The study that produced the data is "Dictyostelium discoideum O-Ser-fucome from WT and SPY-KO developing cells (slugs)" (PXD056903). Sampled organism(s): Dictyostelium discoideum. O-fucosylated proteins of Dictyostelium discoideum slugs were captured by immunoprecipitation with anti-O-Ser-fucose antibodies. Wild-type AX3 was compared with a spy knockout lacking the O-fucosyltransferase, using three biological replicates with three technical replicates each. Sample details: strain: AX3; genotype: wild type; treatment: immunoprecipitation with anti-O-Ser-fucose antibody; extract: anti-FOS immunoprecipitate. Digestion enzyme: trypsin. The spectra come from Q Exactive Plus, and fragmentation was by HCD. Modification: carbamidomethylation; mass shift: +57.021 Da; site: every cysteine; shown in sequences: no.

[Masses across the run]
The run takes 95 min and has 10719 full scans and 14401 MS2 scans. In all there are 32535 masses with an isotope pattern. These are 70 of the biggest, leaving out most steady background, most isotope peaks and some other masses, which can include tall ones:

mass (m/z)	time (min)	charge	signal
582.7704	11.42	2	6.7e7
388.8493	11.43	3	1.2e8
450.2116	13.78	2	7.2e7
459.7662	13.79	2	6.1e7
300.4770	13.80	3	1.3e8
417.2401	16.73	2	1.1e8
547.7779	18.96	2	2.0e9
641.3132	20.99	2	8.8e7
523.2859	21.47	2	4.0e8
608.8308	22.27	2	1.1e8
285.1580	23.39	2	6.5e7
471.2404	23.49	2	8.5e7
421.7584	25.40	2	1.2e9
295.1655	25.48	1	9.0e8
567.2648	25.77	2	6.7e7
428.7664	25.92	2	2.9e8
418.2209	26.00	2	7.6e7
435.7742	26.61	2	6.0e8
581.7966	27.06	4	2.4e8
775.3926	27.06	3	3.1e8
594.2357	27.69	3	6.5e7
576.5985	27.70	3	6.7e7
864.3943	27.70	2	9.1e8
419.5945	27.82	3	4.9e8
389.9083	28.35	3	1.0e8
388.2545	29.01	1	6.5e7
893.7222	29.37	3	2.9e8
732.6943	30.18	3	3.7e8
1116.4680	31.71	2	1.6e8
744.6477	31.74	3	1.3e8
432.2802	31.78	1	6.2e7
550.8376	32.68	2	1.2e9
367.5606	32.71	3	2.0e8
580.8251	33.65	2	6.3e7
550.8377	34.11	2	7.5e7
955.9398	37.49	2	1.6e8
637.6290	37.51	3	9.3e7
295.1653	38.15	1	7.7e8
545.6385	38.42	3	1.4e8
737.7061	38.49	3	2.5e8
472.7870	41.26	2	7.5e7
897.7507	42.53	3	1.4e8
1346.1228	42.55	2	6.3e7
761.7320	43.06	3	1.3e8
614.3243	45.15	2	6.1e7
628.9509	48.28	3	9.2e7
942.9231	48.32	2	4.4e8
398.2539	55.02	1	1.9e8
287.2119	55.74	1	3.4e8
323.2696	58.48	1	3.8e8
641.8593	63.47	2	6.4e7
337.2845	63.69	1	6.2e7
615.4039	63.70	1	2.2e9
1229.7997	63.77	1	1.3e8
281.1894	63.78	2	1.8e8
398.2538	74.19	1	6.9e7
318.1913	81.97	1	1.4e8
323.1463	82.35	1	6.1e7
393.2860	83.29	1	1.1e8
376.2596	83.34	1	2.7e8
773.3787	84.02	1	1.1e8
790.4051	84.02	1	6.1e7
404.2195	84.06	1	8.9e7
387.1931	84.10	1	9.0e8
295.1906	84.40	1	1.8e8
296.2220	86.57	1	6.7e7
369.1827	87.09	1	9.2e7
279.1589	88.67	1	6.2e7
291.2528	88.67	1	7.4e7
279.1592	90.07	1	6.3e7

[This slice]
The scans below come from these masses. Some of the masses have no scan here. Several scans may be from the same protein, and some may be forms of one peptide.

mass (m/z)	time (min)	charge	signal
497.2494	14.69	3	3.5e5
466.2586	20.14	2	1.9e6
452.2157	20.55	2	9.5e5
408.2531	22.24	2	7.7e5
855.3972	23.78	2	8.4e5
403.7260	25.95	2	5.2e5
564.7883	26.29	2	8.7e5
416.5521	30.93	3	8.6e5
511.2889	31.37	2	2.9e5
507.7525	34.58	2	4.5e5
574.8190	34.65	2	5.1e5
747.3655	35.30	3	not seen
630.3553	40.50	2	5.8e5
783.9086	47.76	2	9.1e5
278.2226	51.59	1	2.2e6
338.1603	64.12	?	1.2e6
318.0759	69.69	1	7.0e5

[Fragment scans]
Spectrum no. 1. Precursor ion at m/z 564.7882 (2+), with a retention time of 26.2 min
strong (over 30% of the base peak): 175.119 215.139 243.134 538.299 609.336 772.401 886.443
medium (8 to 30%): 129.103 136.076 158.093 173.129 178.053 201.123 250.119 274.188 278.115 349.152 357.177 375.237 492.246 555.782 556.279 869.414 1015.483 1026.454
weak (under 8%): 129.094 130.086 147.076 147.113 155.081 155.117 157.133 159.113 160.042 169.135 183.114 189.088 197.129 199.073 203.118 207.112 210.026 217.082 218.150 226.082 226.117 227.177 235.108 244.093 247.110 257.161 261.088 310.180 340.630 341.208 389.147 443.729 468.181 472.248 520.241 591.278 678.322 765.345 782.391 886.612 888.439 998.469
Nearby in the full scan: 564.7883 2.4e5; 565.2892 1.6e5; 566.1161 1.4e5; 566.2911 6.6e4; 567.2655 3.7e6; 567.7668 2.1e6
Peak labels: {"Imm-Y": 136.08, "y1-NH3": 158.09, "internal TV-CO": 173.13, "y1": 175.12, "internal TV-H2O": 183.11, "internal TV": 201.12, "internal YA-CO": 207.11, "a2": 215.14, "internal EN-H2O": 226.08, "internal YA": 235.11, "b2": 243.13, "internal EN": 244.09, "internal NY-CO": 250.12, "y2-NH3": 257.16, "y2": 274.19, "internal NY": 278.12, "internal NYA": 349.15, "b3": 357.18, "y3": 375.24, "y7 2+": 443.73, "a4": 492.25, "b4": 520.24, "y4": 538.30, "prec-H2O 2+": 555.78, "prec-NH3 2+": 556.28, "b5": 591.28, "y5": 609.34, "y6": 772.40, "y7-NH3": 869.41, "y7": 886.44, "y8": 1015.48}
Top hit: LENYAYTVR (confidence 99%)
From: Heat shock cognate 70 kDa protein 2 (hspE-1, Q557E0)

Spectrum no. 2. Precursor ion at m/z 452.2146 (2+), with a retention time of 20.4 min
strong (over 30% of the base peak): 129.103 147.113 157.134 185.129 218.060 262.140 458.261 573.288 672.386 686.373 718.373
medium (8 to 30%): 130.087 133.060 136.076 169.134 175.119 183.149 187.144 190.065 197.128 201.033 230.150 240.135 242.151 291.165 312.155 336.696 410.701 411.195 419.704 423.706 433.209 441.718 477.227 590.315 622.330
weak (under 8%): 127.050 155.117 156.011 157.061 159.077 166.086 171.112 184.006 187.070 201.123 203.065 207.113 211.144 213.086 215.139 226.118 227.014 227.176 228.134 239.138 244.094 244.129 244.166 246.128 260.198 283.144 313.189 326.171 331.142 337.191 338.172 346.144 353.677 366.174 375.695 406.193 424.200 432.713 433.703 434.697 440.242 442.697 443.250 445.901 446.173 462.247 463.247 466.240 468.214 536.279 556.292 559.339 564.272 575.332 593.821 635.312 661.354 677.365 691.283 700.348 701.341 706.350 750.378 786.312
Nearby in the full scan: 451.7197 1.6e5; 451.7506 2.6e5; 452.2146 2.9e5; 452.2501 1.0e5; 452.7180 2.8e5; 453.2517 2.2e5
Peak labels: {"y1-H2O": 129.10, "y1-NH3": 130.09, "y1": 147.11, "a2": 190.07, "b2": 218.06, "y2-H2O": 244.13, "y2": 262.14, "internal DPV": 312.16, "internal LDP": 326.17, "b3": 331.14, "y7 2+": 423.71, "b4": 446.17, "y4": 458.26, "y5": 573.29, "y6": 686.37}
Top hit: GCLDPVDK (confidence 99%)
From: Heat shock cognate 70 kDa protein 2 (hspE-1, Q557E0)

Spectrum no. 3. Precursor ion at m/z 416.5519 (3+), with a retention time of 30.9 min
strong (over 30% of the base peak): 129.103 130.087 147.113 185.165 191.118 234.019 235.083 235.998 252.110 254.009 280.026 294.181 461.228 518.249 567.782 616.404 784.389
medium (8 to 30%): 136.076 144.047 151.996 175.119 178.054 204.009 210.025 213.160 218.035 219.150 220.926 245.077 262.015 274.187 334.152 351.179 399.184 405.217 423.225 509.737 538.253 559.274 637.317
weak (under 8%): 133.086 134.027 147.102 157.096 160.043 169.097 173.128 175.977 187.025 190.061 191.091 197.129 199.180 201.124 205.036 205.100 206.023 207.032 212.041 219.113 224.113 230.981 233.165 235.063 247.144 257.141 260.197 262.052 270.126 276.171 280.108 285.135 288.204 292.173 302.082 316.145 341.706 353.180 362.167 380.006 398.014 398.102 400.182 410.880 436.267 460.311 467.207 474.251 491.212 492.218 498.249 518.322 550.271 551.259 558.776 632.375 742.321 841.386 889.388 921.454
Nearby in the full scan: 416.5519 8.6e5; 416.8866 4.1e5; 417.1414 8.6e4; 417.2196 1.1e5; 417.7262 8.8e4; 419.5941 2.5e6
Peak labels: {"y1-H2O": 129.10, "y1-NH3": 130.09, "y1": 147.11, "a2": 185.17, "b2": 213.16, "y2-H2O": 276.17, "y2": 294.18, "internal VNH": 351.18, "y3-H2O": 405.22, "prec-NH3 3+": 410.88, "y3": 423.23, "y7 2+": 461.23, "internal FVDE": 491.21, "internal VNHF": 498.25, "y8-NH3 2+": 509.74, "y8 2+": 518.25, "y4": 538.25, "y9-H2O 2+": 558.78, "y9-NH3 2+": 559.27, "y9 2+": 567.78, "y5": 637.32, "y6": 784.39, "y7": 921.45}
Top hit: LVNHFVDEFK (confidence 99%)
From: Heat shock cognate 70 kDa protein 2 (hspE-1, Q557E0) (or a close relative)

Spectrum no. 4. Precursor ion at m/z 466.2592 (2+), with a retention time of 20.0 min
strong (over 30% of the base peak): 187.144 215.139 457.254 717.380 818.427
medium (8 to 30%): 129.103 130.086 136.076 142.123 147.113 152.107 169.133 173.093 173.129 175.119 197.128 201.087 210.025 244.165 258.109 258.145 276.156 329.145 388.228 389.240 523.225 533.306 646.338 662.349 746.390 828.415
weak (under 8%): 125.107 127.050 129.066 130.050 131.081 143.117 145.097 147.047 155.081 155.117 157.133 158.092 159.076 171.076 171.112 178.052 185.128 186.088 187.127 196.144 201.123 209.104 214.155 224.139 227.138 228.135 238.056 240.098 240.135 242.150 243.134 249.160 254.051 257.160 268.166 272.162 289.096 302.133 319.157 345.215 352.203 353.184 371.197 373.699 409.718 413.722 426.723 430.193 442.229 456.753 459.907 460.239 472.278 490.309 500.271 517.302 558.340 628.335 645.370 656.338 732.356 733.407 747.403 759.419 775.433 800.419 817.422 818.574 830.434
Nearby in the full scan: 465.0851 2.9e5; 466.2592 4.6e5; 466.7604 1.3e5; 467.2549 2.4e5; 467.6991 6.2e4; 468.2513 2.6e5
Peak labels: {"y1-H2O": 129.10, "y1-NH3": 130.09, "internal TA-CO": 145.10, "y1": 147.11, "internal TA-H2O": 155.08, "internal TA": 173.09, "a2": 187.14, "b2-H2O": 197.13, "internal AE": 201.09, "internal QI-CO": 214.16, "b2": 215.14, "internal EQ-H2O": 240.10, "internal QI": 242.15, "internal IE": 243.13, "internal EQ": 258.11, "y2-H2O": 258.15, "b3-H2O": 268.17, "y2": 276.16, "internal TAE": 302.13, "internal AEQ": 329.15, "y3": 389.24, "y7 2+": 409.72, "internal TAEQ": 430.19, "internal AEQI": 442.23, "prec-H2O 2+": 457.25, "y4-NH3": 500.27, "y4": 517.30, "y5-H2O": 628.34, "y5": 646.34, "y6": 717.38, "y7-H2O": 800.42, "y7": 818.43}
Top hit: LTAEQIEK (confidence 99%)
From: Heat shock cognate 70 kDa protein 2 (hspE-1, Q557E0)

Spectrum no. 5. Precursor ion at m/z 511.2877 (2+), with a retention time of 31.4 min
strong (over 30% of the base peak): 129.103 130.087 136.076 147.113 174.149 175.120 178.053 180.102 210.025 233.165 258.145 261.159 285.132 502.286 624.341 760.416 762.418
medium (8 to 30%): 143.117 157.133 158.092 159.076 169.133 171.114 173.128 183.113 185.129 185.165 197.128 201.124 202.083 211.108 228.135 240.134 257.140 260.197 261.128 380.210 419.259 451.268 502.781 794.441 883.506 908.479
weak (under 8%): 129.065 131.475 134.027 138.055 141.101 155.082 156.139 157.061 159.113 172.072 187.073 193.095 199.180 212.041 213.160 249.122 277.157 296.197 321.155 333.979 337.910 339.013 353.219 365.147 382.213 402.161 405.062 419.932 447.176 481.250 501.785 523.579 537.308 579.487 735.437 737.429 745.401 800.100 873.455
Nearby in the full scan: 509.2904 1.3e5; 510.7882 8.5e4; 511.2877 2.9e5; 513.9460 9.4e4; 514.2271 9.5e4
Peak labels: {"y1-H2O": 129.10, "y1-NH3": 130.09, "Imm-Y": 136.08, "y1": 147.11, "b2-NH3": 211.11, "b2": 228.14, "internal GLS-H2O": 240.13, "internal GLS": 258.15, "y2": 260.20, "internal SNY": 365.15, "prec-H2O 2+": 502.29, "prec-NH3 2+": 502.78, "y4": 537.31, "y5": 624.34, "y6": 737.43, "y7": 794.44, "y8": 908.48}
Top hit: LNGLSNYIK (confidence 95%)
From: Uncharacterized protein DDB_G0275161 (DDB_G0275161, Q86I43)

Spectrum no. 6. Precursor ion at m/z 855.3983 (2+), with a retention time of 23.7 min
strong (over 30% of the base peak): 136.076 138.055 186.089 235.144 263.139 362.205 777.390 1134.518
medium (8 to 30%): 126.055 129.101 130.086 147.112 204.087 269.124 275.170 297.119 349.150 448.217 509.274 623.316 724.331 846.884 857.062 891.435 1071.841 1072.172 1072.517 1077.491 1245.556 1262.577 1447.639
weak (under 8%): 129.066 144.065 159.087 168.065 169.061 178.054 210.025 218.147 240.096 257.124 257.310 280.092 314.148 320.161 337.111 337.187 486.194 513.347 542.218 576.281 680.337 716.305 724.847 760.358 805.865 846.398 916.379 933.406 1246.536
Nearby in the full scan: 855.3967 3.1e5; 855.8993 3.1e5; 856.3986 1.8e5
Peak labels: {"internal GA": 129.07, "y1-H2O": 129.10, "y1-NH3": 130.09, "Imm-Y": 136.08, "y1": 147.11, "internal GQ": 186.09, "y2": 218.15, "a2": 235.14, "internal QQ": 257.12, "b2": 263.14, "internal NPG": 269.12, "y3": 275.17, "internal GQQ": 314.15, "b3": 320.16, "internal YGQ": 349.15, "y4": 362.21, "b4": 448.22, "y5": 509.27, "b5": 576.28, "y6": 623.32, "y7": 680.34, "y15 2+": 724.33, "y8-NH3": 760.36, "y8": 777.39, "y16 2+": 805.87, "prec-H2O 2+": 846.40, "prec-NH3 2+": 846.88, "y9": 891.44, "b9-NH3": 916.38, "b9": 933.41, "y11": 1077.49, "y12": 1134.52, "y13-NH3": 1245.56, "y13": 1262.58, "y15": 1447.64}
Top hit: VYGQQGGENPGNFSGAK (confidence 99%)
From: Heat shock cognate 70 kDa protein 2 (hspE-1, Q557E0)

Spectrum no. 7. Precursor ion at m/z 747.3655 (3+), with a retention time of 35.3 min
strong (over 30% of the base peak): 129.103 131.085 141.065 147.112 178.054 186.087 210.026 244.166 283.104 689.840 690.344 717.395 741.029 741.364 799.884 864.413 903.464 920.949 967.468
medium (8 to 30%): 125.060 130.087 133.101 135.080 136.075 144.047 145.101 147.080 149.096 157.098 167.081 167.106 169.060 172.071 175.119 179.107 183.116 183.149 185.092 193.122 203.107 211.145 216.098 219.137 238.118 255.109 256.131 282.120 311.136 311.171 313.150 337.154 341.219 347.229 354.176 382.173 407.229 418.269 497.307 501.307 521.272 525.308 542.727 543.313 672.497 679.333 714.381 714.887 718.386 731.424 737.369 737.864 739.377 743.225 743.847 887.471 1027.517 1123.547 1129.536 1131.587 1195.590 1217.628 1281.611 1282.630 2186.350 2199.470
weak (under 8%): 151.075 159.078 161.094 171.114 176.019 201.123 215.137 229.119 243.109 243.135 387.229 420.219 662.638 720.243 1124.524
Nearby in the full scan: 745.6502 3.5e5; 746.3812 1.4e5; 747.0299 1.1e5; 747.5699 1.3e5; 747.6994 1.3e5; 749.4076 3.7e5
Peak labels: {"y1-H2O": 129.10, "y1-NH3": 130.09, "Imm-Y": 136.08, "y1": 147.11, "b2-NH3": 169.06, "b2": 186.09, "b3": 243.11, "y2": 244.17, "b4-H2O": 282.12, "b4-NH3": 283.10, "internal PVN": 311.17, "b5-NH3": 382.17, "y3": 407.23, "y4": 521.27, "y6": 717.40, "prec-H2O 3+": 741.03, "prec-NH3 3+": 741.36, "y13 2+": 799.88, "y14 2+": 864.41, "y15 2+": 920.95}
Top hit: ANGGVLELEQVHCDPVNYPK via the M+1 peak (confidence 99%)
From: Acetylornithine deacetylase (argE, P54638)

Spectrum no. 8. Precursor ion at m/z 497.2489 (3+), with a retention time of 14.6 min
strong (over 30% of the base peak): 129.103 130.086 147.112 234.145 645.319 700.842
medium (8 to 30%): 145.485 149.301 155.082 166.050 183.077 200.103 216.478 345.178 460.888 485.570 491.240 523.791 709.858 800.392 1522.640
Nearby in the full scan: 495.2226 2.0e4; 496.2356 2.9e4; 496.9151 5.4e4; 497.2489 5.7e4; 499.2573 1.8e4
Peak labels: {"y1-H2O": 129.10, "y1-NH3": 130.09, "y1": 147.11, "b2-NH3": 183.08, "b2": 200.10, "y2": 234.15, "y3-H2O": 345.18, "prec-NH3 3+": 491.24, "y11 2+": 645.32, "y12-NH3 2+": 700.84}
Top hit: AQDEAQREVVESK via the M+1 peak (confidence 90%)
From: Heat shock cognate 70 kDa protein 2 (hspE-1, Q557E0)

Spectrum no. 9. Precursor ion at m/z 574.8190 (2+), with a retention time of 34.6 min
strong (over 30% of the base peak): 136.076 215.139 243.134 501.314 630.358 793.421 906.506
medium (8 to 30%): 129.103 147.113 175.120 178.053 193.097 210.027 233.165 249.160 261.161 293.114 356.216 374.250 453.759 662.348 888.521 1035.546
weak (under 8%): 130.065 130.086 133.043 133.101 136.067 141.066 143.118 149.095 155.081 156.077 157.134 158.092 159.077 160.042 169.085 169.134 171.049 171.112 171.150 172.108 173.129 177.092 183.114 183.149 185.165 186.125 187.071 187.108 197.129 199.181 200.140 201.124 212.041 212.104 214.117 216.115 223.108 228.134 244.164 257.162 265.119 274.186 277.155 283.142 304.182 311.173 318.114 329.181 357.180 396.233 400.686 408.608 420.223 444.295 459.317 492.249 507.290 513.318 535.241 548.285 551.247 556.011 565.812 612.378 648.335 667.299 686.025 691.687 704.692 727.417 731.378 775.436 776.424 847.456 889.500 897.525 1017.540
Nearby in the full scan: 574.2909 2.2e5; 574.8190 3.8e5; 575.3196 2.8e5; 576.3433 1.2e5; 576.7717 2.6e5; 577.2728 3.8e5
Peak labels: {"Imm-Y": 136.08, "internal GI-CO": 143.12, "y1-NH3": 158.09, "internal EG-CO": 159.08, "internal GI": 171.11, "y1": 175.12, "internal EG": 187.07, "a2": 215.14, "internal GGI": 228.13, "b2": 243.13, "internal IY-CO": 249.16, "y2-NH3": 257.16, "internal YE-CO": 265.12, "y2": 274.19, "internal IY": 277.16, "internal YE": 293.11, "b3": 356.22, "internal EGGI": 357.18, "y4": 444.30, "y8 2+": 453.76, "y5": 501.31, "internal EIYE": 535.24, "prec-H2O 2+": 565.81, "y6": 630.36, "b5": 648.34, "y7": 793.42, "y8": 906.51, "y9-H2O": 1017.54, "y9": 1035.55}
Top hit: LEIYEGGIVR (confidence 99%)
From: Neutral alpha-glucosidase AB (modA, Q94502)

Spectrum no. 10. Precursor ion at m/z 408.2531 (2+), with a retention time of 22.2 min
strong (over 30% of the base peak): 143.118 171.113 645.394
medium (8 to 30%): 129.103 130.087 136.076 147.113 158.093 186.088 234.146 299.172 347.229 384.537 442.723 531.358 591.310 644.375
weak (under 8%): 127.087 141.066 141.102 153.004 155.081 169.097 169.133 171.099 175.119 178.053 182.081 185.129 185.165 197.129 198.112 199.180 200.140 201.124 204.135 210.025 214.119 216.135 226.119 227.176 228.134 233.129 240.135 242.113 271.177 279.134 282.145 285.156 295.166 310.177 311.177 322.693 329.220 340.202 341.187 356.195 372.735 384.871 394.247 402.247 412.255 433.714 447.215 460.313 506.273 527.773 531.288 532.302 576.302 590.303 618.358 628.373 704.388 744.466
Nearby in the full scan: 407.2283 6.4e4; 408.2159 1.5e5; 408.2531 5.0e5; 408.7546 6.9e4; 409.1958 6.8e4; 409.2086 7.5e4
Peak labels: {"y1-H2O": 129.10, "y1-NH3": 130.09, "a2": 143.12, "y1": 147.11, "internal NA-CO": 158.09, "b2": 171.11, "internal AI": 185.13, "internal NA": 186.09, "internal IL-CO": 199.18, "internal LS": 201.12, "internal VN": 214.12, "y2-H2O": 216.14, "internal IL": 227.18, "y2": 234.15, "b3": 285.16, "internal NAI": 299.17, "y3-H2O": 329.22, "y3": 347.23, "b4": 356.20, "y7 2+": 372.74, "internal NAIL": 412.26, "y4": 460.31, "y5": 531.36, "y6-NH3": 628.37, "y6": 645.39, "y7": 744.47}
Top hit: AVNAILSK (confidence 99%)
From: Copper transport protein ATOX1 homolog (atox1, Q54PZ2)

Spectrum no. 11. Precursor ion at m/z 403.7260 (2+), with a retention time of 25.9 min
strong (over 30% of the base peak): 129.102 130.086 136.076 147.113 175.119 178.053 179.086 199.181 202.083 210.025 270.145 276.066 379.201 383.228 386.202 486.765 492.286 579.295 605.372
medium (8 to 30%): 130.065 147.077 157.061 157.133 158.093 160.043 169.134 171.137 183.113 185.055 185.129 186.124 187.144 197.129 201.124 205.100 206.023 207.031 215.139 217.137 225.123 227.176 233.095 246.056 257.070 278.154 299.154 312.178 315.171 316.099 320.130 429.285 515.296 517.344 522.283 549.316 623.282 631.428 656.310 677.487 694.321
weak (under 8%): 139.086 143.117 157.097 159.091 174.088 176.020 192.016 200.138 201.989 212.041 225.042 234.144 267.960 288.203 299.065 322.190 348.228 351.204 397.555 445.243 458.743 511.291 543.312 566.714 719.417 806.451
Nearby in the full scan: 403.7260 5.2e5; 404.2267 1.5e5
Peak labels: {"y1-H2O": 129.10, "y1-NH3": 130.09, "y1": 147.11, "a2": 174.09, "b2-NH3": 185.06, "b2": 202.08, "y2": 278.15, "b3": 315.17, "y6-H2O 2+": 351.20, "y3": 379.20, "y4": 492.29, "b5-H2O": 511.29, "y5": 605.37, "y6": 719.42, "prec": 806.45}
Top hit: SNLLTMK (confidence 95%)
From: Neutral alpha-glucosidase AB (modA, Q94502)

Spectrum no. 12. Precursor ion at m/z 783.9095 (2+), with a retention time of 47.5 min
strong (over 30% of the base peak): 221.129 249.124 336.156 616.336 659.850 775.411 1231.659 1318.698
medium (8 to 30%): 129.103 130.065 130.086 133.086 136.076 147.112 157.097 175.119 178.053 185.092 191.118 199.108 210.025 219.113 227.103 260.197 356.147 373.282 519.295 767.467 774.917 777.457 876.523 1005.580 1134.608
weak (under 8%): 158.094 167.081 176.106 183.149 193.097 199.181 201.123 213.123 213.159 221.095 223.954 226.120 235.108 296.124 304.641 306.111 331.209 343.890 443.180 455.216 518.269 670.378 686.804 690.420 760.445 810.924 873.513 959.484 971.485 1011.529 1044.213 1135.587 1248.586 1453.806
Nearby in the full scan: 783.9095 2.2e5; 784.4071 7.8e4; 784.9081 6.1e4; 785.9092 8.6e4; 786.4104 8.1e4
Peak labels: {"y1-H2O": 129.10, "y1-NH3": 130.09, "y1": 147.11, "internal SP-CO": 157.10, "internal SP-H2O": 167.08, "internal SP": 185.09, "internal PE-CO": 199.11, "internal VL": 213.16, "a2": 221.13, "internal PE": 227.10, "internal FS": 235.11, "b2": 249.12, "y2": 260.20, "internal SSM": 306.11, "b3": 336.16, "internal PEE": 356.15, "y3": 373.28, "internal SPEE": 443.18, "internal PEEV": 455.22, "y11 2+": 616.34, "y12 2+": 659.85, "y6": 690.42, "y7": 777.46, "y8": 876.52, "y10": 1134.61, "y11": 1231.66, "y12": 1318.70}
Top hit: TFSPEEVSSMVLLK (confidence 99%)
From: Heat shock cognate 70 kDa protein 2 (hspE-1, Q557E0)

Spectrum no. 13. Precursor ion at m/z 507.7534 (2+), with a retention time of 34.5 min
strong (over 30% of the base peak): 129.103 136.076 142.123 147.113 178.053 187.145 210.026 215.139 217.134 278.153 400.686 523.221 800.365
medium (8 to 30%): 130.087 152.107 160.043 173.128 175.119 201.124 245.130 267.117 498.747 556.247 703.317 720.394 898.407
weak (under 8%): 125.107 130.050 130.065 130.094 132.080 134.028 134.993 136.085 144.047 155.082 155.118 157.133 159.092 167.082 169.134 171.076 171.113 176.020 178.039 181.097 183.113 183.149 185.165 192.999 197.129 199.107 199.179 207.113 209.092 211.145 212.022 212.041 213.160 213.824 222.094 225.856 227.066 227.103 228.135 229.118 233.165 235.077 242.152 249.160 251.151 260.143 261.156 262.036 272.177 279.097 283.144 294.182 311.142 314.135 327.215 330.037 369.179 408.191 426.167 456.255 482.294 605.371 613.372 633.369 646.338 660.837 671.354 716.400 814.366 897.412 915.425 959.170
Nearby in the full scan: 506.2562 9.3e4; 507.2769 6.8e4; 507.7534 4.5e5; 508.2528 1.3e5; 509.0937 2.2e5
Peak labels: {"y1-H2O": 129.10, "y1-NH3": 130.09, "Imm-Y": 136.08, "y1": 147.11, "a2": 187.15, "b2-H2O": 197.13, "b2": 215.14, "y2-H2O": 260.14, "y2": 278.15, "b3-H2O": 294.18, "y6 2+": 400.69, "internal PFY": 408.19, "internal FYD": 426.17, "prec-H2O 2+": 498.75, "internal PFYD": 523.22, "y4": 556.25, "y5": 703.32, "y6": 800.37}
Top hit: LTPFYDMK (confidence 95%)
From: Acetylornithine deacetylase (argE, P54638)

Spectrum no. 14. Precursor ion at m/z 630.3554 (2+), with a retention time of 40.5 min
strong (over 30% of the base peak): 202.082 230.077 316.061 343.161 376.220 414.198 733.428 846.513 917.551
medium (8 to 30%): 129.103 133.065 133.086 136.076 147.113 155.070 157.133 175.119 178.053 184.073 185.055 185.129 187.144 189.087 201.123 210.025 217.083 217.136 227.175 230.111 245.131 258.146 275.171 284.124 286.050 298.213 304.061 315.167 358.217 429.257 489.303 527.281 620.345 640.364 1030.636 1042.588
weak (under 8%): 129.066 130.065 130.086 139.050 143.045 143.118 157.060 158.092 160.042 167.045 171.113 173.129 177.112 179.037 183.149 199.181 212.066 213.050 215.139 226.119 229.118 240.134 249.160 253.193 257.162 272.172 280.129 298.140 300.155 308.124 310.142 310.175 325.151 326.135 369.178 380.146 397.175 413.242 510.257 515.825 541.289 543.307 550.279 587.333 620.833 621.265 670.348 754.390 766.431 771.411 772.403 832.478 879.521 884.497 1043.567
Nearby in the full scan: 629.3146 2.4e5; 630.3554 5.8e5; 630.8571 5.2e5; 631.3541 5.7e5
Peak labels: {"y1-H2O": 129.10, "y1-NH3": 130.09, "y1": 147.11, "internal IA-CO": 157.13, "internal IA": 185.13, "internal IT-CO": 187.14, "internal II-CO": 199.18, "internal DI-CO": 201.12, "a2": 202.08, "b2-H2O": 212.07, "b2-NH3": 213.05, "internal IT": 215.14, "internal IM-CO": 217.14, "internal II": 227.18, "internal DI": 229.12, "b2": 230.08, "internal IM": 245.13, "y2-H2O": 257.16, "y2-NH3": 258.15, "y2": 275.17, "internal IAI": 298.21, "internal DIA": 300.16, "a3": 315.17, "b3-H2O": 325.15, "b3-NH3": 326.14, "b3": 343.16, "y6-H2O 2+": 358.22, "y3": 376.22, "b4-NH3": 397.18, "internal DIAI": 413.24, "b4": 414.20, "y4": 489.30, "b5-NH3": 510.26, "y9 2+": 515.83, "b5": 527.28, "y5": 620.35, "b6": 640.36, "y6": 733.43, "b7": 771.41, "y7": 846.51, "b8": 884.50, "y8": 917.55, "y9": 1030.64}
Top hit: NDIAIIMITQK (confidence 99%)
From: V-type proton ATPase subunit F (vatF, Q55AH5)

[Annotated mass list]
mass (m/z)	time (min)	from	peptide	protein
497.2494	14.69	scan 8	AQDEAQREVVESK via the M+1 peak	hspE-1
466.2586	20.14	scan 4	LTAEQIEK	hspE-1
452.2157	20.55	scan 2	GCLDPVDK	hspE-1
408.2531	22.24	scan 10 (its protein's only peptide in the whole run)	AVNAILSK	atox1 (rests on one peptide)
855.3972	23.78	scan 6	VYGQQGGENPGNFSGAK	hspE-1
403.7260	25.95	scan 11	SNLLTMK	modA
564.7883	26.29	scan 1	LENYAYTVR	hspE-1
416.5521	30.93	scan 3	LVNHFVDEFK	hspE-1 (or a close relative)
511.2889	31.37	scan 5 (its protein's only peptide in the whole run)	LNGLSNYIK	DDB_G0275161 (rests on one peptide)
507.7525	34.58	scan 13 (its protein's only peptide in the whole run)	LTPFYDMK	argE (rests on one peptide)
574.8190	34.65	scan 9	LEIYEGGIVR	modA
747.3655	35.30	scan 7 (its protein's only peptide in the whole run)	ANGGVLELEQVHCDPVNYPK via the M+1 peak	argE (rests on one peptide)
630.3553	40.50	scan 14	NDIAIIMITQK	vatF
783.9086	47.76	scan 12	TFSPEEVSSMVLLK	hspE-1
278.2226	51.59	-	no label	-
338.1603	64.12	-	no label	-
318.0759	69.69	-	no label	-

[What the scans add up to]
- Scans 1, 2, 3, 4, 6, 8 and 12: 7 peptides of Heat shock cognate 70 kDa protein 2 (hspE-1, Q557E0). These scans cover residues 112-125, 236-245, 311-318, 509-516, 526-538, 541-549 and 609-625 of its 632 residues. 1 of the peptides could also come from a close relative.
- Scans 7 and 13: 2 peptides of Acetylornithine deacetylase (argE, P54638). These scans cover residues 57-76 and 299-306 of its 447 residues.
- Scans 9 and 11: 2 peptides of Neutral alpha-glucosidase AB (modA, Q94502). These scans cover residues 86-102 of its 943 residues.